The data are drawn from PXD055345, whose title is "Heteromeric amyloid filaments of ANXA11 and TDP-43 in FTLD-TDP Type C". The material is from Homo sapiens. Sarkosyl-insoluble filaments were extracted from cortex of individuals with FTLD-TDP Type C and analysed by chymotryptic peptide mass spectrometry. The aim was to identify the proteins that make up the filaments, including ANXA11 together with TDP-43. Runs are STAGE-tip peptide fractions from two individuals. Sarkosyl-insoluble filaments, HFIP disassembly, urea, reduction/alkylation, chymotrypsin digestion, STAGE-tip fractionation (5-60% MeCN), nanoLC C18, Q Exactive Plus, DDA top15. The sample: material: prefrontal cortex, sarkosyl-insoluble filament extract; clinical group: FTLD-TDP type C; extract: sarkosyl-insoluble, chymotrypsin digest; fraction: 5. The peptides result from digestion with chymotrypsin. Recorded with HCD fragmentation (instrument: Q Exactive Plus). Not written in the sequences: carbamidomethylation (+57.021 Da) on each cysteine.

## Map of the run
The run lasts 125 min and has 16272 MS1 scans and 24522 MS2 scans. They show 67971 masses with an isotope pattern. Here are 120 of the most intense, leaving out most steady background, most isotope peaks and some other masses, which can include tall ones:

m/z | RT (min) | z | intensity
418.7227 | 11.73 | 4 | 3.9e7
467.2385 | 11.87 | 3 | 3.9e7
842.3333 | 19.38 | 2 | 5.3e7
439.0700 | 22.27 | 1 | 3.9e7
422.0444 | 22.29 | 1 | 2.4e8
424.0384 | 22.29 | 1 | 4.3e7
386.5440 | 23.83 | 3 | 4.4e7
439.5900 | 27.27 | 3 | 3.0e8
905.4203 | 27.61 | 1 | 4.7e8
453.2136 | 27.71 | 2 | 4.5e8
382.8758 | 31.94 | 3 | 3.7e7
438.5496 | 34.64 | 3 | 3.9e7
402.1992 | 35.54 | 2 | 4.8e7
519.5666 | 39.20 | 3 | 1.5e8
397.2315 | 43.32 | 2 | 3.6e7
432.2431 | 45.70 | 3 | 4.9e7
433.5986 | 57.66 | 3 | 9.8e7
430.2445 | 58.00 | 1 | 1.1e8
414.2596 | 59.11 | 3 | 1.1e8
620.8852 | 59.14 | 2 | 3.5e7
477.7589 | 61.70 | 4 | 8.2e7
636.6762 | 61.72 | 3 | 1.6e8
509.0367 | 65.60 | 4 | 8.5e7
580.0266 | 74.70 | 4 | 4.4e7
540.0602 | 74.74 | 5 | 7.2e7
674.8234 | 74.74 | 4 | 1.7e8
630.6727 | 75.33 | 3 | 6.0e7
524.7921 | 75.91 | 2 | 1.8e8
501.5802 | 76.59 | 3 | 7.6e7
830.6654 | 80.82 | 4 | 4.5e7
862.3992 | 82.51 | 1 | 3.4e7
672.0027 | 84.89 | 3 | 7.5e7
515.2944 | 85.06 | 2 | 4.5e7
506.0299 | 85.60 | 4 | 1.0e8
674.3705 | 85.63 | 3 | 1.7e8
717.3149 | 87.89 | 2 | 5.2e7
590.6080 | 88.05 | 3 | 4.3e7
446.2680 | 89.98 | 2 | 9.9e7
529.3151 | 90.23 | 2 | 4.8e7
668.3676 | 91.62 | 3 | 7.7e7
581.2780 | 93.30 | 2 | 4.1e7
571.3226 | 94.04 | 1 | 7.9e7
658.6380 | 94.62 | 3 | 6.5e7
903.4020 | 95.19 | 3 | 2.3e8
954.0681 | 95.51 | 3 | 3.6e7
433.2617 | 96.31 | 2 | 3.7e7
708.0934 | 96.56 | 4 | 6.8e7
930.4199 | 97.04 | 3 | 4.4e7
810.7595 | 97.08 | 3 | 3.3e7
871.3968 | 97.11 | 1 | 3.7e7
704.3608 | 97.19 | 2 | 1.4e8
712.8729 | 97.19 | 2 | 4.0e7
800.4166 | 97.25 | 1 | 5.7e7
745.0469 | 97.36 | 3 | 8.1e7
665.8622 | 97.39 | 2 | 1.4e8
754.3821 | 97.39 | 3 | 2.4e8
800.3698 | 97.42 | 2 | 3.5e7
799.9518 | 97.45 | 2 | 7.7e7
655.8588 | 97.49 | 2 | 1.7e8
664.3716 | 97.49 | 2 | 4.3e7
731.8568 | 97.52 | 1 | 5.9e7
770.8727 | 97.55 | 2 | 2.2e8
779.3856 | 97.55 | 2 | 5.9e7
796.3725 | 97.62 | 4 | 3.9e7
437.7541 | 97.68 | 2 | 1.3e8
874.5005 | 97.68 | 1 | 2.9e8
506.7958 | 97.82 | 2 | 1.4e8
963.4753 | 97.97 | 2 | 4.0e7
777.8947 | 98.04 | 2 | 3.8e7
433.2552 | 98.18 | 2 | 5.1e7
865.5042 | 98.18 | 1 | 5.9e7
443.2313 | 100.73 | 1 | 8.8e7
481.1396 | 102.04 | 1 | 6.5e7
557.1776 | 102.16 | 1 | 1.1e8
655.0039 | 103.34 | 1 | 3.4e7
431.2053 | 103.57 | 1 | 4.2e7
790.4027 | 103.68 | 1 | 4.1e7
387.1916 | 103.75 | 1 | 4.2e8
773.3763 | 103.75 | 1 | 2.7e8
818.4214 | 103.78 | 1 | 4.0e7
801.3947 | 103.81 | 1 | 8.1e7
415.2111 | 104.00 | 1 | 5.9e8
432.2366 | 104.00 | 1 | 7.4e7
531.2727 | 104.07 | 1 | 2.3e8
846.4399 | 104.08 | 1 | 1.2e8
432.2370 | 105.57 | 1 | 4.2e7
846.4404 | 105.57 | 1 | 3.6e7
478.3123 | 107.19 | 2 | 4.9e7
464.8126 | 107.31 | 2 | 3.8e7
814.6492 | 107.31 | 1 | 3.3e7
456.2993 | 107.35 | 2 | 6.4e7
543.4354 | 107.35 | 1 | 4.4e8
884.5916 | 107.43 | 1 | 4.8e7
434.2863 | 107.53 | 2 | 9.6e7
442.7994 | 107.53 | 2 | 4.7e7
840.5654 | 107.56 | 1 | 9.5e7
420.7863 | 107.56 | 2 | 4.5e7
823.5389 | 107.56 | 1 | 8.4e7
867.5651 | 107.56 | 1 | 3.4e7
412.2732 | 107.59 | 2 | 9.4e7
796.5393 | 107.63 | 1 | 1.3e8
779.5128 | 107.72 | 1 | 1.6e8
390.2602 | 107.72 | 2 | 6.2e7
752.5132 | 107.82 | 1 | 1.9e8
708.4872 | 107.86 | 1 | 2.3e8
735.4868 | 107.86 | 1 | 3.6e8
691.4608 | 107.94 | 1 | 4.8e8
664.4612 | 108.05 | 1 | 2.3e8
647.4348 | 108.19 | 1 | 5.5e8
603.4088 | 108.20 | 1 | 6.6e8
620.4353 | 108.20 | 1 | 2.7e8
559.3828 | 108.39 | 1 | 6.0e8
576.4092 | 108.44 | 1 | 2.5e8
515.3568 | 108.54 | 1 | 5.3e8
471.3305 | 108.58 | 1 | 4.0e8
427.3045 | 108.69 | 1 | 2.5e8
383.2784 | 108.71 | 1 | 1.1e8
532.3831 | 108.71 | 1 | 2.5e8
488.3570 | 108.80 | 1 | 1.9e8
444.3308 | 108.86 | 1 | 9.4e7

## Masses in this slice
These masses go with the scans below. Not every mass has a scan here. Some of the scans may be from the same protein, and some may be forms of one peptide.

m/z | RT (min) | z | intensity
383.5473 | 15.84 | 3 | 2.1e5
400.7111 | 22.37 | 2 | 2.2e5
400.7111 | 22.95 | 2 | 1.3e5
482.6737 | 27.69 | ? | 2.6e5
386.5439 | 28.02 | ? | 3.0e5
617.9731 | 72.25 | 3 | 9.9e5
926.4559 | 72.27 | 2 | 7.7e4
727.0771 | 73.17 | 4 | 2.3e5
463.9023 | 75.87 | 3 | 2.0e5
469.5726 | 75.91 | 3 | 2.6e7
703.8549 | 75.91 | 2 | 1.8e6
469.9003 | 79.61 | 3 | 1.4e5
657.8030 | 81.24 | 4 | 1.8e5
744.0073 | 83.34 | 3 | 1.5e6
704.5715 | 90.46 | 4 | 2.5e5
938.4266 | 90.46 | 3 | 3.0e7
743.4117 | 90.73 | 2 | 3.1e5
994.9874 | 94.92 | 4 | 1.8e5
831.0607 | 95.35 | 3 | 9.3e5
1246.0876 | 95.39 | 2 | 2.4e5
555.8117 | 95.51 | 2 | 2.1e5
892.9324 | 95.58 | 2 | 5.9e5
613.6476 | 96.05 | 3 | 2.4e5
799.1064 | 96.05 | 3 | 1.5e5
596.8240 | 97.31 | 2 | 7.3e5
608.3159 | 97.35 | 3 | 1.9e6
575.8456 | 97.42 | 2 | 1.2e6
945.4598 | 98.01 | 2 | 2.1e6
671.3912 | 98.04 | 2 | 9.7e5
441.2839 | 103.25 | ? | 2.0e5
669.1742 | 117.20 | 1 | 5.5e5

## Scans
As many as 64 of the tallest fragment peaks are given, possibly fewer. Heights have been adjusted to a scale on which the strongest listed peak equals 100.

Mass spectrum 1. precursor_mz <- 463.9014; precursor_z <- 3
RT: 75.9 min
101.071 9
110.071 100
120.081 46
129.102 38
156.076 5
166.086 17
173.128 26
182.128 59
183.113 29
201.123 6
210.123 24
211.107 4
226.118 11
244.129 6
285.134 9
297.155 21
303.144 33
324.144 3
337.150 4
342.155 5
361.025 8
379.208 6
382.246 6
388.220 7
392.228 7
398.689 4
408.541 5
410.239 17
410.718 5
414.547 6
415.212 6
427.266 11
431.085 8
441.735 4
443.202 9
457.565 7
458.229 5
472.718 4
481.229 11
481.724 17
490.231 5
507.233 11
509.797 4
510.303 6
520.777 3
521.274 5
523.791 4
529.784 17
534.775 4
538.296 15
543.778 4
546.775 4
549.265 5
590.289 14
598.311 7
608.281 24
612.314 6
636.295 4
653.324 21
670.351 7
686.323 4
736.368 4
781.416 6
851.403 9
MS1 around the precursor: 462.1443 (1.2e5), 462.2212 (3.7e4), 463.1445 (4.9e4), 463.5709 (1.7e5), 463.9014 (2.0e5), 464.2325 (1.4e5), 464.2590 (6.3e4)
Fragment annotation: 101.071 [imm Q] | 110.071 [imm H] | 120.081 [imm F] | 166.086 [y1] | 173.128 [internal-SL-28] | 183.113 [a2] | 201.123 [internal-SL] | 211.107 [b2] | 244.129 [internal-DK] | 285.134 [y2-18] | 303.144 [y2] | 342.155 [internal-GFH] | 443.202 [internal-TGFH] | 481.229 [y8-18^2] | 481.724 [y8-17^2] | 490.231 [y8^2] | 507.233 [y4] | 521.274 [b5-18] | 546.775 [y9^2] | 590.289 [y10^2] | 608.281 [y5] | 636.295 [b6-18] | 736.368 [y6] | 851.403 [y7]
Best candidate: [-17.0265]-QVSLQDKTGFHF [high]
Protein: Chymotrypsinogen A (P00766, Bos taurus) (or a close relative), a common contaminant

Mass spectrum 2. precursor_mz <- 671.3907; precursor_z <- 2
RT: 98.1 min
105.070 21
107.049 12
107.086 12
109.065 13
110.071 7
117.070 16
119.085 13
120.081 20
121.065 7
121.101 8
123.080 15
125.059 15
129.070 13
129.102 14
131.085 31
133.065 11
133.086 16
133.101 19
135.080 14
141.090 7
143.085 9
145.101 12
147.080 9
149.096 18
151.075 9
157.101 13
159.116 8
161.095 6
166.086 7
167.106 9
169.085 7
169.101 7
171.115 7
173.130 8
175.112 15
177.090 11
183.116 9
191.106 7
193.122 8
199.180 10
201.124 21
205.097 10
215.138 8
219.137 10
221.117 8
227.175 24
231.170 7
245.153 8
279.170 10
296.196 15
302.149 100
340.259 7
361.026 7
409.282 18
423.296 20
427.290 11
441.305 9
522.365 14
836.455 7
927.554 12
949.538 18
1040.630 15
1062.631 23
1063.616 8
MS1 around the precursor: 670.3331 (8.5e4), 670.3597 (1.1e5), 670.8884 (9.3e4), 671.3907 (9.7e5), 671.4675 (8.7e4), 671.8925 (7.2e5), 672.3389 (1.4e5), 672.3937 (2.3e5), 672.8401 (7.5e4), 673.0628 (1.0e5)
Fragment annotation: 205.097 [y1] | 302.149 [y2] | 927.554 [b9] | 1040.630 [b10]
Best candidate: KTSDLIVLGLPW [low]
Protein: TAR DNA-binding protein 43 (TARDBP, Q13148), if the peptide is right

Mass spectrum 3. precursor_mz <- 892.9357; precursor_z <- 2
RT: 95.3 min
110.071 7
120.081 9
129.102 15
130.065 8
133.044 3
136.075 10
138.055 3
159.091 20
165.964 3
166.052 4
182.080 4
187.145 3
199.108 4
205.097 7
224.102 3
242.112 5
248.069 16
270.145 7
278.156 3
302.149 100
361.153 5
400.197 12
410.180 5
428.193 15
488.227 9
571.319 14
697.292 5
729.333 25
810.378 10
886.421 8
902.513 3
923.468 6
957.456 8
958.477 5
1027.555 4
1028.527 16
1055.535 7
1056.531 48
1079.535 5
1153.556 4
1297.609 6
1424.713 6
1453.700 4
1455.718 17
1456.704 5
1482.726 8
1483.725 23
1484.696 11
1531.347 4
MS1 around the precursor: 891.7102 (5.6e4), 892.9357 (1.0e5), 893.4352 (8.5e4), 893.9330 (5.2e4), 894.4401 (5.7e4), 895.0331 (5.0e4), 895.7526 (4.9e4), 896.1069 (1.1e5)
Fragment annotation: 159.091 [imm W] | 205.097 [y1] | 224.102 [internal-PGS-18] | 242.112 [internal-PGS] | 302.149 [y2] | 428.193 [internal-PGSW] | 488.227 [y3] | 571.319 [b5] | 729.333 [y6] | 886.421 [b8] | 957.456 [b9] | 1028.527 [a10] | 1056.531 [b10] | 1455.718 [a14] | 1483.725 [b14]
Best candidate: SRIVN[+0.9840]GEEAVPGSWPW [high]
Protein: Chymotrypsinogen A (P00766, Bos taurus), a common contaminant

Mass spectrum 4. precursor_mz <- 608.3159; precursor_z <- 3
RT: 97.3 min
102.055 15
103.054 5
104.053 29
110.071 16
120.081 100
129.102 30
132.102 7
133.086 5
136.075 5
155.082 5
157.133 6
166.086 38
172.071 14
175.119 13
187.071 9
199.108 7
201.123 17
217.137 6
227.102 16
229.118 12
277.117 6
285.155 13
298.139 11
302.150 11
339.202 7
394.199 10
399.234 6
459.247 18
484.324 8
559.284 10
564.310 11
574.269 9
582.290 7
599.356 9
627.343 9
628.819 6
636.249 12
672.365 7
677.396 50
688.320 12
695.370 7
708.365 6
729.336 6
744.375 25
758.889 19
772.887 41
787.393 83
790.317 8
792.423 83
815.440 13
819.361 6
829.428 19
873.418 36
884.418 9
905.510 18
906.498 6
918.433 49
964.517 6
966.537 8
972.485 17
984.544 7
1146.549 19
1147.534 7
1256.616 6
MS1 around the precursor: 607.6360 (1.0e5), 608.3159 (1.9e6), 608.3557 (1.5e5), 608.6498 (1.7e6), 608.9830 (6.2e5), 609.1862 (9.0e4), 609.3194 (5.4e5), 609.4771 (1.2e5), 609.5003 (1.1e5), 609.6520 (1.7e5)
Fragment annotation: 102.055 [imm E] | 104.053 [imm M] | 120.081 [imm F] | 166.086 [y1] | 201.123 [internal-LD-28] | 229.118 [internal-LD] | 339.202 [y5^2] | 394.199 [b7^2] | 399.234 [internal-IRE] | 559.284 [b5] | 564.310 [y4] | 672.365 [b6] | 677.396 [y5] | 708.365 [b12^2] | 772.887 [b13^2] | 787.393 [b7] | 792.423 [y6] | 829.428 [b14^2] | 905.510 [y7] | 918.433 [b8] | 1146.549 [b10]
Best candidate: VSRSELDMLDIREIF [very high]
Protein: Annexin A6 (ANXA6, P08133)

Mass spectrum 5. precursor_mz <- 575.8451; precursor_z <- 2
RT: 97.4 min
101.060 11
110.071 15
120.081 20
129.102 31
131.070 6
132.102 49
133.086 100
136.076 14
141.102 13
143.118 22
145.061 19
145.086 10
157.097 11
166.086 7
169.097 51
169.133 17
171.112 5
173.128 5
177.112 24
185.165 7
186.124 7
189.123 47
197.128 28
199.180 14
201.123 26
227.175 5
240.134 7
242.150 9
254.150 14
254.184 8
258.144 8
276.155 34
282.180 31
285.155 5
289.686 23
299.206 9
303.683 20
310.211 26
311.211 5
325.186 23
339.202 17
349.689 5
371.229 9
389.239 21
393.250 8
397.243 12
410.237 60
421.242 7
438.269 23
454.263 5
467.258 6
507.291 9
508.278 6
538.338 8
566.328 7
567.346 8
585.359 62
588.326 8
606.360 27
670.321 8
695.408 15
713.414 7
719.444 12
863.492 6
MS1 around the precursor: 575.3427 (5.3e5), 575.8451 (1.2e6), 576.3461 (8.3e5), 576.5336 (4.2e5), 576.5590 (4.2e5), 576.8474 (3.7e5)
Fragment annotation: 129.102 [a2] | 132.102 [y1] | 157.097 [b2] | 171.112 [y2-18] | 189.123 [y2] | 254.150 [b3] | 258.144 [y3-18] | 276.155 [y3] | 282.180 [internal-PAI] | 310.211 [internal-PVL] | 325.186 [b4] | 339.202 [internal-IQP] | 371.229 [y4-18] | 389.239 [y4] | 397.243 [internal-PVLS] | 410.237 [internal-PAIQ] | 438.269 [b5] | 454.263 [internal-PVLSG] | 507.291 [internal-PAIQP] | 566.328 [b6] | 567.346 [y6-18] | 585.359 [y6] | 606.360 [internal-PAIQPV] | 695.408 [y7-18] | 713.414 [y7]
Best candidate: GVPAIQPVLSGL [very high]
Protein: Chymotrypsinogen A (P00766, Bos taurus), a common contaminant

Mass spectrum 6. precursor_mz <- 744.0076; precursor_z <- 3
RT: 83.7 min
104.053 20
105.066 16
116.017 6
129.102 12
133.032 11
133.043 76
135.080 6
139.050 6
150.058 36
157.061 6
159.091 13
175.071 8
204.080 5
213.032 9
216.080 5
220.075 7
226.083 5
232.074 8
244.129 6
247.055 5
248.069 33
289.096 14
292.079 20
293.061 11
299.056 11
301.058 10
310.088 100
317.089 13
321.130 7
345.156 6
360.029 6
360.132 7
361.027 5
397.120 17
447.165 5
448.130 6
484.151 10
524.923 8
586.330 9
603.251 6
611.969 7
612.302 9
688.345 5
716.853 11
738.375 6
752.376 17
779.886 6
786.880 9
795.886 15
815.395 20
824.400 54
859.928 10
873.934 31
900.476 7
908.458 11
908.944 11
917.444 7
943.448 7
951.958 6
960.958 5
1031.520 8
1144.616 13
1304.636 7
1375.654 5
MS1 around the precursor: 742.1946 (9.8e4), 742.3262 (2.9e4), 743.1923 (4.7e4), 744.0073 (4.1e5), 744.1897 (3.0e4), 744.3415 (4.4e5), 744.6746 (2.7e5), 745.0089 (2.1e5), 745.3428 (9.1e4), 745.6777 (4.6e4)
Fragment annotation: 104.053 [imm M] | 133.043 [imm C(cam)] | 150.058 [y1] | 157.061 [internal-SS-18] | 159.091 [imm W] | 175.071 [internal-SS] | 204.080 [internal-CA-28] | 220.075 [internal-SC-28] | 232.074 [internal-CA] | 244.129 [internal-KD] | 248.069 [internal-SC] | 289.096 [internal-CAG] | 292.079 [y2-18] | 310.088 [y2] | 345.156 [b3] | 360.132 [internal-CAGA] | 397.120 [y3] | 484.151 [y4] | 586.330 [b5] | 688.345 [b12^2] | 716.853 [b13^2] | 752.376 [b14^2] | 786.880 [b15-18^2] | 795.886 [b15^2] | 815.395 [b16-18^2] | 824.400 [b16^2] | 873.934 [b17^2] | 900.476 [b8] | 908.458 [b18-18^2] | 908.944 [b18-17^2] | 917.444 [b18^2] | 943.448 [y18^2] | 951.958 [b19-18^2] | 960.958 [b19^2] | 1031.520 [b9] | 1144.616 [b10] | 1304.636 [b11]
Best candidate: WGTKIKDAMICAGASGVSSCM [very high]
Protein: Chymotrypsinogen A (P00766, Bos taurus), a common contaminant

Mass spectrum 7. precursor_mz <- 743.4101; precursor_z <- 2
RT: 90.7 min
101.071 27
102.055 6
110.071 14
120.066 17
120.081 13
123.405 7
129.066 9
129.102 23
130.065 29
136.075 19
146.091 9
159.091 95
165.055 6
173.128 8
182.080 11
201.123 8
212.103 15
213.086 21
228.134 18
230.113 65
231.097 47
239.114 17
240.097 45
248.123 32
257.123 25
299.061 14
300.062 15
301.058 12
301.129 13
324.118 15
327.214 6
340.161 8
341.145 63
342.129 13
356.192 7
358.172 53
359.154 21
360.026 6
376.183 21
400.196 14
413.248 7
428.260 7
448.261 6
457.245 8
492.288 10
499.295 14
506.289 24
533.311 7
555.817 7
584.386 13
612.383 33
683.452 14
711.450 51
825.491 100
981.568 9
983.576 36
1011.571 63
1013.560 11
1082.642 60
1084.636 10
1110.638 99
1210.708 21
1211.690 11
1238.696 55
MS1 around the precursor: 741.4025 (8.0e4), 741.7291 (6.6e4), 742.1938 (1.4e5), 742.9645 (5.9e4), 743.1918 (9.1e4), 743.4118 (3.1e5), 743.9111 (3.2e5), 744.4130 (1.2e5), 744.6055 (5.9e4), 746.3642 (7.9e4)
Fragment annotation: 101.071 [imm Q] | 102.055 [y1-18] | 120.066 [y1] | 159.091 [imm W] | 173.128 [internal-VT-28] | 201.123 [internal-VT] | 228.134 [internal-VQ] | 230.113 [y2-18] | 231.097 [y2-17] | 248.123 [y2] | 257.123 [internal-QQ] | 301.129 [internal-NW] | 327.214 [b3] | 356.192 [internal-VQQ] | 358.172 [y3-18] | 359.154 [y3-17] | 376.183 [y3] | 400.196 [internal-VNW] | 413.248 [b8^2] | 428.260 [b4] | 457.245 [y4-18] | 499.295 [b5] | 506.289 [b9^2] | 555.817 [b10^2] | 584.386 [a6] | 612.383 [b6] | 683.452 [a7] | 711.450 [b7] | 825.491 [b8] | 983.576 [a9] | 1011.571 [b9] | 1082.642 [a10] | 1110.638 [b10] | 1210.708 [a11] | 1238.696 [b11]
Best candidate: ARVTALVNWVQQT [very high]
Protein: Chymotrypsinogen A (P00766, Bos taurus), a common contaminant

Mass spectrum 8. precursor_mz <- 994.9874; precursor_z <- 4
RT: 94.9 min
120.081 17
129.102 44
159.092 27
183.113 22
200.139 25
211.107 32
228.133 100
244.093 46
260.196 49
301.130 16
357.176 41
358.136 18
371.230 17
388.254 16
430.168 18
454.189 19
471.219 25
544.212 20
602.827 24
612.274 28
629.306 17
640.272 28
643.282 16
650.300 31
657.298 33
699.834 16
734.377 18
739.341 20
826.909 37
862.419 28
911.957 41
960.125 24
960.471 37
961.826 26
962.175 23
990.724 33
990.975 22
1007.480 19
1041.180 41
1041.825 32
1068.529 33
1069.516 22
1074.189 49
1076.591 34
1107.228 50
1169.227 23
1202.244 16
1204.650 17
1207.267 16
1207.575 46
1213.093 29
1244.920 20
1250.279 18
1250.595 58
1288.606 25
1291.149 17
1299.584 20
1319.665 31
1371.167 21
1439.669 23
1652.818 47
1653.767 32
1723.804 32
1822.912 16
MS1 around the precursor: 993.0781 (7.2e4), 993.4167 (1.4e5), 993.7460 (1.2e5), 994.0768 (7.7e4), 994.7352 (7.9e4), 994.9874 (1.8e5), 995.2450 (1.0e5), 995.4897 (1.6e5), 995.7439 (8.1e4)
Fragment annotation: 120.081 [imm F] | 159.092 [imm W] | 200.139 [a2] | 211.107 [b2-17] | 228.133 [b2] | 244.093 [internal-NE] | 260.196 [y2] | 301.130 [internal-NW] | 357.176 [b3] | 358.136 [internal-NEN] | 371.230 [y3-17] | 388.254 [y3] | 430.168 [internal-ENW] | 454.189 [b4-17] | 471.219 [b4] | 544.212 [internal-NENW] | 602.827 [y11^2] | 629.306 [a5] | 640.272 [b5-17] | 657.298 [b5] | 739.341 [b6-17] | 826.909 [b15^2] | 862.419 [y16^2] | 911.957 [y17^2] | 960.125 [y27^3] | 1007.480 [y29^3] | 1041.180 [y30^3] | 1068.529 [y20^2] | 1074.189 [y31^3] | 1076.591 [y10] | 1107.228 [y32^3] | 1169.227 [y33^3] | 1204.650 [y11] | 1207.267 [y34^3] | 1213.093 [y23^2] | 1250.279 [y35^3] | 1291.149 [y25^2] | 1319.665 [y12] | 1371.167 [y26^2] | 1652.818 [b15] | 1822.912 [y17]
Best candidate: INENWVVTAAHCGVTTSDVVVAGEFDQGSSSEKIQKL selected as M+1 [very high]
Protein: Chymotrypsinogen A (P00766, Bos taurus), a common contaminant

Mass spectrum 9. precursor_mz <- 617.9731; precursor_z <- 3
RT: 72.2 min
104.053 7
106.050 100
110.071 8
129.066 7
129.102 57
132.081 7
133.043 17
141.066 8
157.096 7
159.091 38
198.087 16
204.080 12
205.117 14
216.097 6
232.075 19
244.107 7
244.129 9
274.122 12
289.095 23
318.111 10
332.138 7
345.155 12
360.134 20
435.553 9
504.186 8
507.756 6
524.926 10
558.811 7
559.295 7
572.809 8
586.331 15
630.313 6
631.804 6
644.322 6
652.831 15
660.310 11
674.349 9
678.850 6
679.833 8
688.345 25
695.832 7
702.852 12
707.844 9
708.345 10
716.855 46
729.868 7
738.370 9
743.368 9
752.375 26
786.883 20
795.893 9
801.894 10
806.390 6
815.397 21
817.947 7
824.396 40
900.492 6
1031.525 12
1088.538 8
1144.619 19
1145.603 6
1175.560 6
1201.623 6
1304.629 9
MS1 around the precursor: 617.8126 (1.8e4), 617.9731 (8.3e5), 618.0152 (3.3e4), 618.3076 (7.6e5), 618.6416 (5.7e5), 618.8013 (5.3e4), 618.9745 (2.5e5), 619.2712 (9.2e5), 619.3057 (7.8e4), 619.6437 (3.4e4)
Relative to scan 6, the neutral mass is about 378.10 Da lighter. Shared peaks include that scan's b9, b10, b11, b12^2, b13^2, b14^2, b15^2 and b16^2. Shifted by that mass: that scan's y4 to 106.050 (y1 here).
Fragment annotation: 104.053 [imm M] | 106.050 [y1] | 129.066 [internal-AG] | 129.102 [internal-GV-28] | 133.043 [imm C(cam)] | 157.096 [internal-GV] | 159.091 [imm W] | 198.087 [internal-GAS-18] | 204.080 [internal-CA-28] | 205.117 [y2] | 216.097 [internal-GAS] | 232.075 [internal-CA] | 244.107 [b2] | 244.129 [y3-18] | 274.122 [internal-IC] | 289.095 [internal-CAG] | 318.111 [internal-DAM] | 345.155 [b3] | 360.134 [internal-CAGA] | 507.756 [b9-17^2] | 572.809 [b10^2] | 586.331 [b5] | 644.322 [b11-17^2] | 652.831 [b11^2] | 679.833 [b12-17^2] | 688.345 [b12^2] | 707.844 [b13-18^2] | 708.345 [b13-17^2] | 716.855 [b13^2] | 743.368 [b14-18^2] | 752.375 [b14^2] | 786.883 [b15-18^2] | 795.893 [b15^2] | 815.397 [b16-18^2] | 824.396 [b16^2] | 900.492 [b8] | 1031.525 [b9] | 1144.619 [b10] | 1304.629 [b11]
Best candidate: WGTKIKDAMICAGASGVS [very high]
Protein: Chymotrypsinogen A (P00766, Bos taurus), a common contaminant

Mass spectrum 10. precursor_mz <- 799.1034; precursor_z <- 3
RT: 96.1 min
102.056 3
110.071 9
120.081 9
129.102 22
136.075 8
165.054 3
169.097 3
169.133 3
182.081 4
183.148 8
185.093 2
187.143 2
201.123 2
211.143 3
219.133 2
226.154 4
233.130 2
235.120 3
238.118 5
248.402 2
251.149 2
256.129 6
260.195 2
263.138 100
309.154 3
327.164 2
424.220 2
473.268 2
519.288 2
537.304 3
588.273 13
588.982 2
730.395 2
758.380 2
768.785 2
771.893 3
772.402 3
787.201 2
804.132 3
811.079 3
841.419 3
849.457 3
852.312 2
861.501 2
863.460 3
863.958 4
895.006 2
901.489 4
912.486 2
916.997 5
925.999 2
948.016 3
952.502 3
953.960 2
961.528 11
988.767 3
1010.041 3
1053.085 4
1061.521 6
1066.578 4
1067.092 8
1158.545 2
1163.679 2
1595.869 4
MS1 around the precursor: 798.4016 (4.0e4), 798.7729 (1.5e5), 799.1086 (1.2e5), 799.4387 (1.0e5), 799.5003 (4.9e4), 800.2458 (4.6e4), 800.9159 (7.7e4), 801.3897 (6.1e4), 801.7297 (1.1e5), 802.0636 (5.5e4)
Fragment annotation: 120.081 [imm F] | 169.097 [internal-PA] | 183.148 [internal-LP-28] | 185.093 [b2-18] | 211.143 [internal-LP] | 226.154 [internal-PK] | 238.118 [internal-PAS-18] | 256.129 [internal-PAS] | 263.138 [y2] | 327.164 [internal-PASA] | 473.268 [y4] | 901.489 [b9] | 916.997 [b18-18^2] | 925.999 [b18^2] | 952.502 [b19-18^2] | 1010.041 [b20^2] | 1053.085 [y20^2] | 1061.521 [b10] | 1066.578 [b21^2] | 1595.869 [b15]
Best candidate: TTSPKSSVLCPKLPVPASAPIPF selected as M+1 [high]
Protein: Choline transporter-like protein 1 (SLC44A1, Q8WWI5)

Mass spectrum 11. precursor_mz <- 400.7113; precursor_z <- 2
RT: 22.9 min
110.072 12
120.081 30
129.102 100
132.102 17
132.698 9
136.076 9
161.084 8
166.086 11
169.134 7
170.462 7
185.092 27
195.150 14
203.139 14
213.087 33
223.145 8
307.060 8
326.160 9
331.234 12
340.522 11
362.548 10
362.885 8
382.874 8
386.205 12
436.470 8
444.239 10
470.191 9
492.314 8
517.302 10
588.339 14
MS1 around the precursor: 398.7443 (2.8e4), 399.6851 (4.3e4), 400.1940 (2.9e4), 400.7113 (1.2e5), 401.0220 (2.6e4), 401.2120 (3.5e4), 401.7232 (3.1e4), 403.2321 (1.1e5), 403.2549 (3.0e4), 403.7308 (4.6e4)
Fragment annotation: 132.102 [y1] | 185.092 [a2] | 203.139 [y2] | 213.087 [b2] | 326.160 [b7-18^2] | 331.234 [y3] | 386.205 [internal-ADAK] | 470.191 [b5] | 517.302 [y5] | 588.339 [y6]
Best candidate: PDADAKAL [very high]
Protein: Annexin A6 (ANXA6, P08133)

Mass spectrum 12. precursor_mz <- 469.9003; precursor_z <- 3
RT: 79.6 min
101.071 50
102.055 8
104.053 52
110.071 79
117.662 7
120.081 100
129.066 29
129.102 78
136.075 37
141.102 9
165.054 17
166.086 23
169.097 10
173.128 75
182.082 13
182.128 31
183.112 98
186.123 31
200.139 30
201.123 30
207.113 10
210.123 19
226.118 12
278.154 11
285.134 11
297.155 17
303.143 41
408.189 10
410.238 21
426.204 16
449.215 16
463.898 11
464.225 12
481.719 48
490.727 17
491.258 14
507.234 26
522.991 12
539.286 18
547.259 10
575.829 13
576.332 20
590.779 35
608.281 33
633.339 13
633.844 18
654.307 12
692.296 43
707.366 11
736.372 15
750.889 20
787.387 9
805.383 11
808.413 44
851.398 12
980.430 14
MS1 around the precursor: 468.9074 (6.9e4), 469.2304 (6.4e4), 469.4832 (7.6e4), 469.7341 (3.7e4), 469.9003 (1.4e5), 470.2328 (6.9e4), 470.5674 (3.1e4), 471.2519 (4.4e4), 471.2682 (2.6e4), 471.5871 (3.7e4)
Compared with scan 1, the neutral mass is about 18.00 Da heavier. The peaks in common include that scan's y1, y2, y4, y5, y6 and y7.
Fragment annotation: 101.071 [a1] | 110.071 [imm H] | 120.081 [imm F] | 166.086 [y1] | 173.128 [internal-SL-28] | 183.112 [internal-SL-18] | 200.139 [a2] | 201.123 [internal-SL] | 210.123 [b2-18] | 285.134 [y2-18] | 297.155 [b3-18] | 303.143 [y2] | 410.238 [b4-18] | 426.204 [y7^2] | 463.898 [precursor-18^3] | 464.225 [precursor-17^3] | 481.719 [y8-18^2] | 490.727 [y8^2] | 507.234 [y4] | 539.286 [b5-18] | 547.259 [y9^2] | 590.779 [y10^2] | 608.281 [y5] | 654.307 [b6-18] | 736.372 [y6] | 851.398 [y7] | 980.430 [y8]
Best candidate: QVSLQ[+0.9840]DKTGFHF [very high]
Protein: Chymotrypsinogen A (P00766, Bos taurus) (or a close relative), a common contaminant

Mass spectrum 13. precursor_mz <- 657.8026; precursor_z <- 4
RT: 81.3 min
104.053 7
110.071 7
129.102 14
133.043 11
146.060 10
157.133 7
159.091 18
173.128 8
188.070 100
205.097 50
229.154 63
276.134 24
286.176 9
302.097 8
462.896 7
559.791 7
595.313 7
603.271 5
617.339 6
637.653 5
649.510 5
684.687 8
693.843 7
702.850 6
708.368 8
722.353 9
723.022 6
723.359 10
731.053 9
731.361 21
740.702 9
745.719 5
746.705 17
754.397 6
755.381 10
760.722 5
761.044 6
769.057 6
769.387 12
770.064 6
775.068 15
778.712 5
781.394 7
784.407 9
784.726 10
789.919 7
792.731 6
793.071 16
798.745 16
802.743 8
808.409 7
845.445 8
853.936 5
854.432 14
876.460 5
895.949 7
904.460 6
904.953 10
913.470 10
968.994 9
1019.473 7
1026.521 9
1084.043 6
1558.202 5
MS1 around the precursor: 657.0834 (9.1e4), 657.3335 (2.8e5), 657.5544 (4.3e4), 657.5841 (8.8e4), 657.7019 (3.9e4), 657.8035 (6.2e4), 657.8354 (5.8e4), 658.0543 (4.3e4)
Fragment annotation: 104.053 [imm M] | 133.043 [imm C(cam)] | 229.154 [y2] | 286.176 [y3] | 559.791 [b10^2] | 595.313 [b11^2] | 693.843 [b14-18^2] | 702.850 [b14^2] | 722.353 [b15-18^2] | 731.361 [b15^2] | 845.445 [b8]
Best candidate: GTKIKDAMICAGASGVSSCMGDSGGPL selected as M+1 [high]
Protein: Chymotrypsinogen A (P00766, Bos taurus), a common contaminant

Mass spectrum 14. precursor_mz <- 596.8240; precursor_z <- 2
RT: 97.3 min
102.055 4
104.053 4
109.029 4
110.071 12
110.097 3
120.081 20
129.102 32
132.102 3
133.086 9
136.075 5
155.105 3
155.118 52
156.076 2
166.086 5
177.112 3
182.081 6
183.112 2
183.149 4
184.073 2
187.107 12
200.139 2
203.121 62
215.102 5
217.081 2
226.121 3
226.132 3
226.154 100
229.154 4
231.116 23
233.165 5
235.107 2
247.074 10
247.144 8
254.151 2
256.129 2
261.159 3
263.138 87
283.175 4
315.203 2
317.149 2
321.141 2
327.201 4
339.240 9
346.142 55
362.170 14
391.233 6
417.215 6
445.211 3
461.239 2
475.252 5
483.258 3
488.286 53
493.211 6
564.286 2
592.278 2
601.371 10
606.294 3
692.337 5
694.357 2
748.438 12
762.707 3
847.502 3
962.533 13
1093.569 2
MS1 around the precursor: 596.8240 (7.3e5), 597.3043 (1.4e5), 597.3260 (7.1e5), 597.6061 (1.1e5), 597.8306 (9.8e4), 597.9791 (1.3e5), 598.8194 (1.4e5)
Fragment annotation: 104.053 [imm M] | 120.081 [imm F] | 166.086 [y1] | 187.107 [internal-DV-28] | 203.121 [a2] | 215.102 [internal-DV] | 226.154 [internal-PK] | 231.116 [b2] | 233.165 [internal-FI-28] | 247.074 [internal-MD] | 247.144 [internal-VF] | 261.159 [internal-FI] | 263.138 [y2] | 339.240 [internal-IPK] | 346.142 [b3] | 362.170 [internal-DVF] | 391.233 [y3] | 417.215 [a4] | 445.211 [b4] | 475.252 [internal-DVFI] | 488.286 [y4] | 493.211 [internal-MDVF] | 564.286 [a5] | 592.278 [b5] | 601.371 [y5] | 748.438 [y6] | 847.502 [y7] | 962.533 [y8] | 1093.569 [y9]
Best candidate: VMDVFIPKPF [very high]
Protein: TAR DNA-binding protein 43 (TARDBP, Q13148)

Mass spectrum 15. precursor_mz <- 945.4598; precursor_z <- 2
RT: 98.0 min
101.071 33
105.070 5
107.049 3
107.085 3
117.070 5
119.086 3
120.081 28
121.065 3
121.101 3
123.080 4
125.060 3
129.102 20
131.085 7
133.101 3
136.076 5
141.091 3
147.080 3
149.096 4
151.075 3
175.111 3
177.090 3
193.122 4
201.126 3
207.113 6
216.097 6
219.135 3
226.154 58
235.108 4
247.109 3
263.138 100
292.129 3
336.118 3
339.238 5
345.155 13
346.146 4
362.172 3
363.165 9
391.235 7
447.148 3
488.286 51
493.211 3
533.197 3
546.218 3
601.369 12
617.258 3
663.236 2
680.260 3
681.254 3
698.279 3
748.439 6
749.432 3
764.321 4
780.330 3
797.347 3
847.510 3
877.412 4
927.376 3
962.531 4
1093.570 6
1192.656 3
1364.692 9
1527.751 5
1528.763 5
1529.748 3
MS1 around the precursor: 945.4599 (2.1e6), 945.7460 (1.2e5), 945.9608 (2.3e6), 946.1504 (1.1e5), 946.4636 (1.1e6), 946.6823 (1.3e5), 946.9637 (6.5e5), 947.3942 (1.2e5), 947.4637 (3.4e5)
Compared with scan 14, this peptide measures about 697.27 Da heavier. The peaks in common include that scan's y2, y3, y4, y5, y6, y7, y8 and y9.
Fragment annotation: 101.071 [imm Q] | 120.081 [imm F] | 136.076 [imm Y] | 207.113 [a2] | 216.097 [internal-SQ] | 226.154 [internal-PK] | 235.108 [b2] | 263.138 [y2] | 292.129 [internal-QY] | 336.118 [internal-YGD] | 339.238 [internal-IPK] | 345.155 [b3-18] | 346.146 [internal-DVM] | 362.172 [internal-DVF] | 363.165 [b3] | 391.235 [y3] | 488.286 [y4] | 493.211 [internal-MDVF] | 601.369 [y5] | 680.260 [b6-18] | 681.254 [b6-17] | 698.279 [b6] | 748.439 [y6] | 780.330 [b7-17] | 797.347 [b7] | 847.510 [y7] | 962.531 [y8] | 1093.570 [y9] | 1192.656 [y10] | 1364.692 [y12] | 1527.751 [y13] | 1528.763 [y13+i]
Best candidate: FSQYGDVMDVFIPKPF [very high]
Protein: TAR DNA-binding protein 43 (TARDBP, Q13148)

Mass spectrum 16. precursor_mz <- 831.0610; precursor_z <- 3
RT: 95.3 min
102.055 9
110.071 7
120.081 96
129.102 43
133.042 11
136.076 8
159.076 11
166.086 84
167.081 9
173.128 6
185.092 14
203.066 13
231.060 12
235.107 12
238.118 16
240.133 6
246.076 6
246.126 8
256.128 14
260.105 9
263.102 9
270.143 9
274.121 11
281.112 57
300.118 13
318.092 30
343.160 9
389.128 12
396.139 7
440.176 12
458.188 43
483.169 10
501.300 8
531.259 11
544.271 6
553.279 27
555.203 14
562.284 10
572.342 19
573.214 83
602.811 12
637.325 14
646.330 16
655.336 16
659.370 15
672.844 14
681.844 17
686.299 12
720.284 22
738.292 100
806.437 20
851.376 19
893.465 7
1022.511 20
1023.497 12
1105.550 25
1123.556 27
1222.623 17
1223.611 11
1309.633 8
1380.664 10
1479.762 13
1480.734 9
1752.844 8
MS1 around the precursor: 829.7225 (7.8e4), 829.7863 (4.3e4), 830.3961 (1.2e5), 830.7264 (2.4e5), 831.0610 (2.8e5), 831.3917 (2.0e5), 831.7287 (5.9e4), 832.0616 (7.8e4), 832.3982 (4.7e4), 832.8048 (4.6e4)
Fragment annotation: 120.081 [imm F] | 133.042 [imm C(cam)] | 159.076 [internal-AS] | 166.086 [y1] | 167.081 [internal-PS-18] | 185.092 [internal-PS] | 203.066 [internal-SD] | 231.060 [internal-DD] | 235.107 [internal-SF] | 238.118 [internal-PSA-18] | 246.126 [internal-CL-28] | 256.128 [internal-PSA] | 260.105 [internal-VC] | 263.102 [y2-18] | 274.121 [internal-CL] | 281.112 [y2] | 318.092 [internal-SDD] | 343.160 [internal-PSAS] | 389.128 [internal-ASDD] | 396.139 [y3] | 458.188 [internal-PSASD] | 483.169 [y4] | 501.300 [b5] | 553.279 [b11-18^2] | 562.284 [b11^2] | 572.342 [b6] | 573.214 [internal-PSASDD] | 602.811 [b12-18^2] | 646.330 [b13-18^2] | 655.336 [b13^2] | 659.370 [b7] | 681.844 [b14-18^2] | 720.284 [y7-18] | 738.292 [y7] | 806.437 [b8] | 851.376 [y8] | 893.465 [b9] | 1022.511 [b10] | 1123.556 [b11] | 1222.623 [b12] | 1479.762 [b15]
Best candidate: KLSTAASFSQ[+0.9840]TVSAVCLPSASDDF selected as M+1 [high]
Protein: Chymotrypsinogen A (P00766, Bos taurus), a common contaminant

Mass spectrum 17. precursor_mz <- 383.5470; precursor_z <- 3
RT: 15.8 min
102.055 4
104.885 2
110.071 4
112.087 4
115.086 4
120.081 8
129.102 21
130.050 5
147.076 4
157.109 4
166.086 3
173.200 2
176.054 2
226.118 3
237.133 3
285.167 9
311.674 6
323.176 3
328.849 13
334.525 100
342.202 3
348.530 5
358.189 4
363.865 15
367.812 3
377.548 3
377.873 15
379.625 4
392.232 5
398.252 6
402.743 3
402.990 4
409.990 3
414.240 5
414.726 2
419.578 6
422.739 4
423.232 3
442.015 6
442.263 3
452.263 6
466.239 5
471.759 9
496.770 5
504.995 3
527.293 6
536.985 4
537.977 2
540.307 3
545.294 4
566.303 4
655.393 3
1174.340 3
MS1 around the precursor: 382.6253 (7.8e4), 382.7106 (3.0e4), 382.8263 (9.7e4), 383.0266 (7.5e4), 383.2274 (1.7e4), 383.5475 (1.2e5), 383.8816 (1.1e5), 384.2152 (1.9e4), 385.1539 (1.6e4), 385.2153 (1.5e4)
Fragment annotation: 102.055 [imm E] | 112.087 [imm R-17] | 120.081 [imm F] | 166.086 [y1] | 285.167 [b2] | 311.674 [y5^2] | 342.202 [b5^2] | 377.548 [precursor-18^3] | 377.873 [precursor-17^3] | 398.252 [b3] | 466.239 [y4] | 496.770 [y8^2] | 527.293 [b4]
Best candidate: RQLERSGRF [very high]
Protein: TAR DNA-binding protein 43 (TARDBP, Q13148)

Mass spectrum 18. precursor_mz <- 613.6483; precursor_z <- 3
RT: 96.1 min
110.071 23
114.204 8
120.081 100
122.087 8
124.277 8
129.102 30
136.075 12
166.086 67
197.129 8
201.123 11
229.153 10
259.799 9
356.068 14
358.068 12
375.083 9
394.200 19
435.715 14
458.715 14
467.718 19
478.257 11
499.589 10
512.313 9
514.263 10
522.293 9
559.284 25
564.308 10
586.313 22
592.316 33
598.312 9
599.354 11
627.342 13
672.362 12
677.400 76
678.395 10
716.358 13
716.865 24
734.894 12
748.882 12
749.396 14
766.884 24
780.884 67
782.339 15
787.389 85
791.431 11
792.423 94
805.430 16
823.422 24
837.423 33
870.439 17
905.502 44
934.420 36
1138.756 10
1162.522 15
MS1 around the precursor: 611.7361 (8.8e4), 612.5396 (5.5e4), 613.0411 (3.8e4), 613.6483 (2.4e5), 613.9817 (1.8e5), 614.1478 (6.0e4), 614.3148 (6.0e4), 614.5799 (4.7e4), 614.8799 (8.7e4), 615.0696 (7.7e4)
Against scan 4, the neutral mass is about 16.00 Da heavier. Recurring here: that scan's b6, b7, b7^2, y1, y4, y5, y6 and y7. Shifted by that mass, divided by the ion's charge: that scan's b8 to 934.420, b10 to 1162.522, b12^2 to 716.358, b13^2 to 780.884, b14^2 to 837.423.
Fragment annotation: 120.081 [imm F] | 166.086 [y1] | 394.200 [b7^2] | 458.715 [b8-18^2] | 467.718 [b8^2] | 512.313 [internal-IREI] | 514.263 [internal-DIRE] | 559.284 [b5] | 564.308 [y4] | 592.316 [precursor-64^3] | 672.362 [b6] | 677.400 [y5] | 716.358 [b12^2] | 716.865 [y12-64^2] | 748.882 [y12^2] | 780.884 [b13^2] | 787.389 [b7] | 792.423 [y6] | 837.423 [b14^2] | 870.439 [y14^2] | 905.502 [y7] | 934.420 [b8] | 1162.522 [b10]
Best candidate: VSRSELDM[+15.9949]LDIREIF [very high]
Protein: Annexin A6 (ANXA6, P08133)

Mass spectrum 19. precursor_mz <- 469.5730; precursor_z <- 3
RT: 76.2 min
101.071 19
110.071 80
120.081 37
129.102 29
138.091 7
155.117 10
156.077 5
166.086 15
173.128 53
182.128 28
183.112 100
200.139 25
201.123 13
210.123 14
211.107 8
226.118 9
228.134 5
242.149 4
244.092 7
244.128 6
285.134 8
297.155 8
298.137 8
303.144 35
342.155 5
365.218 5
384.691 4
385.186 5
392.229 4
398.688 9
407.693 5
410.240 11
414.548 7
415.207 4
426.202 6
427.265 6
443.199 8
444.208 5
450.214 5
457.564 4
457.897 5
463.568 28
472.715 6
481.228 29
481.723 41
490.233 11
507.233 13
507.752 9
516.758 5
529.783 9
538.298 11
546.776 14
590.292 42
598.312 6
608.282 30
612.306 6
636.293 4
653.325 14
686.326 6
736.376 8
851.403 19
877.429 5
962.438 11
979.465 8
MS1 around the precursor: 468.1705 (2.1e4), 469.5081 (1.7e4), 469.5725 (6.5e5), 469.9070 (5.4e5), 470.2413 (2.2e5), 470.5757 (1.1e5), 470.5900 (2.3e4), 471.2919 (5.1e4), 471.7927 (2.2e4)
Compared with scan 12, this peptide measures about 0.98 Da lighter. Shared peaks include that scan's y1, y2, y4, y5, y6, y7 and y7^2. Shifted by that mass, divided by the ion's charge: scan 12's y8 to 979.465, y8^2 to 490.233, y9^2 to 546.776, y10^2 to 590.292.
Fragment annotation: 101.071 [a1] | 110.071 [imm H] | 120.081 [imm F] | 166.086 [y1] | 173.128 [internal-SL-28] | 183.112 [internal-SL-18] | 200.139 [a2] | 201.123 [internal-SL] | 210.123 [b2-18] | 211.107 [b2-17] | 228.134 [b2] | 242.149 [internal-LQ] | 244.092 [internal-QD] | 244.128 [internal-DK] | 285.134 [y2-18] | 297.155 [b3-18] | 298.137 [b3-17] | 303.144 [y2] | 342.155 [internal-GFH] | 410.240 [b4-18] | 426.202 [y7^2] | 444.208 [internal-SLQD] | 450.214 [y3] | 463.568 [precursor-18^3] | 481.228 [y8-18^2] | 481.723 [y8-17^2] | 490.233 [y8^2] | 507.233 [y4] | 538.298 [b5-18] | 546.776 [y9^2] | 590.292 [y10^2] | 608.282 [y5] | 612.306 [b11-18^2] | 653.325 [b6-18] | 736.376 [y6] | 851.403 [y7] | 962.438 [y8-17] | 979.465 [y8]
Best candidate: QVSLQDKTGFHF [very high]
Protein: Chymotrypsinogen A (P00766, Bos taurus) (or a close relative), a common contaminant

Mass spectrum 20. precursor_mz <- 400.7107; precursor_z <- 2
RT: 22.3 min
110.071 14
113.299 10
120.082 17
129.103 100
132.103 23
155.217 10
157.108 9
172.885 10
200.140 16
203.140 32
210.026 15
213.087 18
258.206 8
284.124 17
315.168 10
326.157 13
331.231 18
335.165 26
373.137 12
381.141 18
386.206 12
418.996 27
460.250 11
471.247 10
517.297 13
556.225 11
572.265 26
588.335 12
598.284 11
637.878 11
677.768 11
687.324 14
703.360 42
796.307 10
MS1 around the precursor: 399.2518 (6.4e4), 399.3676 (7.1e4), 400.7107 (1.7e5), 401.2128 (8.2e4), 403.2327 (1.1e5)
Same precursor as scan 11. Recurring here: that scan's b2, y1, y2, y3, y5 and y6.
Fragment annotation: 132.103 [y1] | 203.140 [y2] | 213.087 [b2] | 284.124 [b3] | 315.168 [internal-DAK] | 326.157 [b7-18^2] | 331.231 [y3] | 335.165 [b7^2] | 373.137 [internal-DADA] | 381.141 [b4-18] | 386.206 [internal-ADAK] | 517.297 [y5] | 588.335 [y6] | 598.284 [b6] | 703.360 [y7]
Best candidate: PDADAKAL [very high]
Protein: Annexin A6 (ANXA6, P08133)

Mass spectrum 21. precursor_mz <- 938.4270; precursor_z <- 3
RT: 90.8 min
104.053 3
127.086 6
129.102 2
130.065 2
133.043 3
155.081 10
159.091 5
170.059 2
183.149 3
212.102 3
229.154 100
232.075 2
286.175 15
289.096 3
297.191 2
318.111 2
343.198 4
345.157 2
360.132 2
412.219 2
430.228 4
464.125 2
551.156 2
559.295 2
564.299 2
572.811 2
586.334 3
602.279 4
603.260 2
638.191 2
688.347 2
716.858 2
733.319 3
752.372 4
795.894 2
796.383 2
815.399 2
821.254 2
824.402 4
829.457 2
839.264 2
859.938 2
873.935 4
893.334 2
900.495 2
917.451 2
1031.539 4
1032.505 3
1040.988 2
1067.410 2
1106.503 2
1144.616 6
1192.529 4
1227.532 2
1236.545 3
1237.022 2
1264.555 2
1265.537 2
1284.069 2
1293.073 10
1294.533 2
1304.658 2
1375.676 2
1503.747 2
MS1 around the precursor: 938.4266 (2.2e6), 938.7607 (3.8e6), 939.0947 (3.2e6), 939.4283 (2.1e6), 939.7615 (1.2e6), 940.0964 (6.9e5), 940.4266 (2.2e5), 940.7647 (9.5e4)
Relative to scan 6, this peptide measures about 583.26 Da heavier. The peaks in common include scan 6's b11, b12^2, b13^2, b14^2, b15^2, b16^2, b17^2 and b18^2. Shifted by that mass: that scan's y1 to 733.319 (y8 here), y4 to 1067.410 (y11 here).
Fragment annotation: 104.053 [imm M] | 127.086 [internal-GP-28] | 133.043 [imm C(cam)] | 155.081 [internal-GP] | 159.091 [imm W] | 212.102 [internal-GGP] | 229.154 [y2] | 232.075 [internal-CA] | 286.175 [y3] | 289.096 [internal-CAG] | 318.111 [internal-DAM] | 343.198 [y4] | 345.157 [b3] | 360.132 [internal-CAGA] | 412.219 [y5-18] | 430.228 [y5] | 464.125 [internal-CMGD] | 564.299 [b10-17^2] | 572.811 [b10^2] | 586.334 [b5] | 602.279 [y7] | 688.347 [b12^2] | 716.858 [b13^2] | 733.319 [y8] | 752.372 [b14^2] | 795.894 [b15^2] | 815.399 [b16-18^2] | 824.402 [b16^2] | 829.457 [b7] | 873.935 [b17^2] | 900.495 [b8] | 917.451 [b18^2] | 1031.539 [b9] | 1040.988 [b20^2] | 1067.410 [y11] | 1106.503 [b21^2] | 1144.616 [b10] | 1192.529 [b23^2] | 1227.532 [b24-17^2] | 1264.555 [b25^2] | 1284.069 [b26-18^2] | 1293.073 [b26^2] | 1304.658 [b11] | 1375.676 [b12] | 1503.747 [b14]
Best candidate: WGTKIKDAMICAGASGVSSCMGDSGGPL [very high]
Protein: Chymotrypsinogen A (P00766, Bos taurus), a common contaminant

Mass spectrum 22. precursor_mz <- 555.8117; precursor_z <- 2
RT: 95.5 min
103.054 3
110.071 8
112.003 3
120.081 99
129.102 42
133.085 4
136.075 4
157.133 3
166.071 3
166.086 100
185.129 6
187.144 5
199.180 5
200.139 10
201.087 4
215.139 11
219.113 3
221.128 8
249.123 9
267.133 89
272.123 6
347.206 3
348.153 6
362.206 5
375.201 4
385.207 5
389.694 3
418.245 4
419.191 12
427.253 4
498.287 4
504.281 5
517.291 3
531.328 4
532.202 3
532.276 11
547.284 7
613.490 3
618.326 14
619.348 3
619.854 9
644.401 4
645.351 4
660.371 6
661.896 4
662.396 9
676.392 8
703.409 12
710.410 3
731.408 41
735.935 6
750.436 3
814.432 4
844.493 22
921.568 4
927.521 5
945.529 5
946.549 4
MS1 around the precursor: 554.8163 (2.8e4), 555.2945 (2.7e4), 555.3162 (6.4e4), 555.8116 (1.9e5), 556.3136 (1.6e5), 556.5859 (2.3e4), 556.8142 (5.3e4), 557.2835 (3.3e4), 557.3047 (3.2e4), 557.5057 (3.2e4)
Fragment annotation: 120.081 [imm F] | 157.133 [internal-AL-28] | 166.086 [y1] | 185.129 [internal-AL] | 187.144 [internal-IT-28] | 200.139 [b2] | 201.087 [internal-AE] | 215.139 [internal-IT] | 219.113 [internal-FA] | 249.123 [y2-18] | 267.133 [y2] | 272.123 [internal-AEA] | 347.206 [b3] | 348.153 [internal-FAE] | 362.206 [y3-18] | 385.207 [internal-AEAL] | 418.245 [b4] | 419.191 [internal-FAEA] | 427.253 [internal-EALI] | 547.284 [b5] | 618.326 [b6] | 703.409 [a7] | 731.408 [b7] | 844.493 [b8] | 927.521 [b9-18] | 945.529 [b9]
Best candidate: AKFAEALITF [very high]
Protein: Choline transporter-like protein 1 (SLC44A1, Q8WWI5)

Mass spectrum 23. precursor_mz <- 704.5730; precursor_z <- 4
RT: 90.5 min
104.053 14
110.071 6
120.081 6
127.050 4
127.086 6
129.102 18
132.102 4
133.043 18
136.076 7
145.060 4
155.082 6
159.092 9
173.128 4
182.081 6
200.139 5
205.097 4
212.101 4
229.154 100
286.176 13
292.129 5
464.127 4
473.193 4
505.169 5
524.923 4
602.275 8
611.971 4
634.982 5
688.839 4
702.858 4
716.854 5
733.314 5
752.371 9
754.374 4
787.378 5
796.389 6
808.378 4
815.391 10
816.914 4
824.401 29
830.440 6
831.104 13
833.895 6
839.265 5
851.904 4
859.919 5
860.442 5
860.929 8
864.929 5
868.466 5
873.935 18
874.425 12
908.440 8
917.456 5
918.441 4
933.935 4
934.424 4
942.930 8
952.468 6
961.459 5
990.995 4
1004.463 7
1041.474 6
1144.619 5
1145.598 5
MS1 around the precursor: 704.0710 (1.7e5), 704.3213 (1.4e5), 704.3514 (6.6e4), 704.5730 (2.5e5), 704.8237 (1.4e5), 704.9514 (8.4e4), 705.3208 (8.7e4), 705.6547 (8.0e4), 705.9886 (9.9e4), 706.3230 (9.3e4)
Fragment annotation: 104.053 [imm M] | 127.050 [internal-SG-18] | 127.086 [internal-GP-28] | 132.102 [y1] | 133.043 [imm C(cam)] | 145.060 [internal-SG] | 155.082 [internal-GP] | 159.092 [imm W] | 212.101 [internal-GGP] | 229.154 [y2] | 286.176 [y3] | 464.127 [internal-CMGD] | 602.275 [y7] | 611.971 [b18^3] | 716.854 [b13^2] | 733.314 [y8] | 752.371 [b14^2] | 787.378 [b15-17^2] | 815.391 [b16-18^2] | 824.401 [b16^2] | 864.929 [b17-18^2] | 873.935 [b17^2] | 908.440 [b18-18^2] | 917.456 [b18^2] | 952.468 [b19-17^2] | 1144.619 [b10]
Best candidate: WGTKIKDAMICAGASGVSSCMGDSGGPL selected as M+2 [high]
Protein: Chymotrypsinogen A (P00766, Bos taurus), a common contaminant

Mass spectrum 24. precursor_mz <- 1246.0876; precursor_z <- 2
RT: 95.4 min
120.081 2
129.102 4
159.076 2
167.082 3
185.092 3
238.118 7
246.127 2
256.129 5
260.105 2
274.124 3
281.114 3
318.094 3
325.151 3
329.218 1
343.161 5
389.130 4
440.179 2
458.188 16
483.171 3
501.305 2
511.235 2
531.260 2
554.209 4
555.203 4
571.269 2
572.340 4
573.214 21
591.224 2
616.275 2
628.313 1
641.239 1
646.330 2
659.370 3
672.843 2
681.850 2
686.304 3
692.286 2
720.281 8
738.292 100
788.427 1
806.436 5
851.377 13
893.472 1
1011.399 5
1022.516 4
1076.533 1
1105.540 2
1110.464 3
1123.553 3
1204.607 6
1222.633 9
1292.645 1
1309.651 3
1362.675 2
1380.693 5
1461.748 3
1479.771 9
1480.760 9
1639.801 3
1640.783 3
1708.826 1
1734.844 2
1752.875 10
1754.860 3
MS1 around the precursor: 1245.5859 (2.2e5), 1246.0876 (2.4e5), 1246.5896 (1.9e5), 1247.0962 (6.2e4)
Fragment annotation: 120.081 [imm F] | 159.076 [internal-AS] | 167.082 [internal-PS-18] | 185.092 [internal-PS] | 238.118 [internal-PSA-18] | 246.127 [internal-CL-28] | 256.129 [internal-PSA] | 260.105 [internal-VC] | 274.124 [internal-CL] | 281.114 [y2] | 318.094 [internal-SDD] | 329.218 [b3] | 343.161 [internal-PSAS] | 389.130 [internal-ASDD] | 458.188 [internal-PSASD] | 483.171 [y4] | 501.305 [b5] | 554.209 [y5] | 572.340 [b6] | 573.214 [internal-PSASDD] | 641.239 [y6] | 646.330 [b13-18^2] | 659.370 [b7] | 681.850 [b14-18^2] | 720.281 [y7-18] | 738.292 [y7] | 788.427 [b8-18] | 806.436 [b8] | 851.377 [y8] | 893.472 [b9] | 1011.399 [y9] | 1022.516 [b10] | 1105.540 [b22^2] | 1110.464 [y10] | 1123.553 [b11] | 1204.607 [b12-18] | 1222.633 [b12] | 1292.645 [b13-17] | 1309.651 [b13] | 1362.675 [b14-18] | 1380.693 [b14] | 1461.748 [b15-18] | 1479.771 [b15] | 1639.801 [b16] | 1752.875 [b17]
Best candidate: KLSTAASFSQ[+0.9840]TVSAVCLPSASDDF selected as M+1 [high]
Protein: Chymotrypsinogen A (P00766, Bos taurus), a common contaminant

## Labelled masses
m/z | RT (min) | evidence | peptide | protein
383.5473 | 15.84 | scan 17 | RQLERSGRF | TARDBP
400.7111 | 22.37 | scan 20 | PDADAKAL | ANXA6
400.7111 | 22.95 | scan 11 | PDADAKAL | ANXA6
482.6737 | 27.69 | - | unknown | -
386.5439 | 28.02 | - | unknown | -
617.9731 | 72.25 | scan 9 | WGTKIKDAMICAGASGVS | Chymotrypsinogen A (P00766) of Bos taurus, a contaminant
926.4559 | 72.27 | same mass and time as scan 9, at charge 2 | WGTKIKDAMICAGASGVS | Chymotrypsinogen A (P00766) of Bos taurus, a contaminant
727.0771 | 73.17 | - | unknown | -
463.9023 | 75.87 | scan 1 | [-17.0265]-QVSLQDKTGFHF | Chymotrypsinogen A (P00766) of Bos taurus (or a close relative), a contaminant
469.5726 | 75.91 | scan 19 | QVSLQDKTGFHF | Chymotrypsinogen A (P00766) of Bos taurus (or a close relative), a contaminant
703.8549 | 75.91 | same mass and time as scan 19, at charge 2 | QVSLQDKTGFHF | Chymotrypsinogen A (P00766) of Bos taurus (or a close relative), a contaminant
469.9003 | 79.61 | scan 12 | QVSLQ[+0.9840]DKTGFHF | Chymotrypsinogen A (P00766) of Bos taurus (or a close relative), a contaminant
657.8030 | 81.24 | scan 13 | GTKIKDAMICAGASGVSSCMGDSGGPL selected as M+1 | Chymotrypsinogen A (P00766) of Bos taurus, a contaminant
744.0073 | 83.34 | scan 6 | WGTKIKDAMICAGASGVSSCM | Chymotrypsinogen A (P00766) of Bos taurus, a contaminant
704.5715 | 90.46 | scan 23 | WGTKIKDAMICAGASGVSSCMGDSGGPL selected as M+2 | Chymotrypsinogen A (P00766) of Bos taurus, a contaminant
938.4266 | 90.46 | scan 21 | WGTKIKDAMICAGASGVSSCMGDSGGPL | Chymotrypsinogen A (P00766) of Bos taurus, a contaminant
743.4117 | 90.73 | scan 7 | ARVTALVNWVQQT | Chymotrypsinogen A (P00766) of Bos taurus, a contaminant
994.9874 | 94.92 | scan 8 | INENWVVTAAHCGVTTSDVVVAGEFDQGSSSEKIQKL selected as M+1 | Chymotrypsinogen A (P00766) of Bos taurus, a contaminant
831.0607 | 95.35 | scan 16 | KLSTAASFSQ[+0.9840]TVSAVCLPSASDDF selected as M+1 | Chymotrypsinogen A (P00766) of Bos taurus, a contaminant
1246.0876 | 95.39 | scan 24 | KLSTAASFSQ[+0.9840]TVSAVCLPSASDDF selected as M+1 | Chymotrypsinogen A (P00766) of Bos taurus, a contaminant
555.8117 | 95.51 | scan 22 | AKFAEALITF | SLC44A1
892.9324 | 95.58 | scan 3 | SRIVN[+0.9840]GEEAVPGSWPW | Chymotrypsinogen A (P00766) of Bos taurus, a contaminant
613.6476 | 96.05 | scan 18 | VSRSELDM[+15.9949]LDIREIF | ANXA6
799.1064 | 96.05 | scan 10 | TTSPKSSVLCPKLPVPASAPIPF selected as M+1 | SLC44A1
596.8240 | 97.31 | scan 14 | VMDVFIPKPF | TARDBP
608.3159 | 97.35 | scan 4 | VSRSELDMLDIREIF | ANXA6
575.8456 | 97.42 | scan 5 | GVPAIQPVLSGL | Chymotrypsinogen A (P00766) of Bos taurus, a contaminant
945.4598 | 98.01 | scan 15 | FSQYGDVMDVFIPKPF | TARDBP
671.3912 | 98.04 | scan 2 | KTSDLIVLGLPW (only a guess) | TARDBP, if the peptide is right
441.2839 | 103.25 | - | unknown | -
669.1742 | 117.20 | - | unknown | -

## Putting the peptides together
- Scans 1, 3, 5, 6, 7, 8, 9, 12, 13, 16, 19, 21, 23 and 24: 10 peptides of Chymotrypsinogen A (P00766, Bos taurus), a common contaminant. These scans cover residues 2-41, 47-83, 107-130, 172-199 and 229-241 of its 245 residues. 1 of the peptides could also come from a close relative.
- Scans 4, 11, 18 and 20: 2 peptides of Annexin A6 (ANXA6, P08133). These scans cover residues 279-293 and 365-372 of its 673 residues.
- Scans 10 and 22: 2 peptides of Choline transporter-like protein 1 (SLC44A1, Q8WWI5). These scans cover residues 150-172 and 185-194 of its 657 residues.
- Scans 14, 15 and 17: 3 peptides of TAR DNA-binding protein 43 (TARDBP, Q13148). These scans cover residues 211-226 and 268-276 of its 414 residues. Scan 2 may belong here too.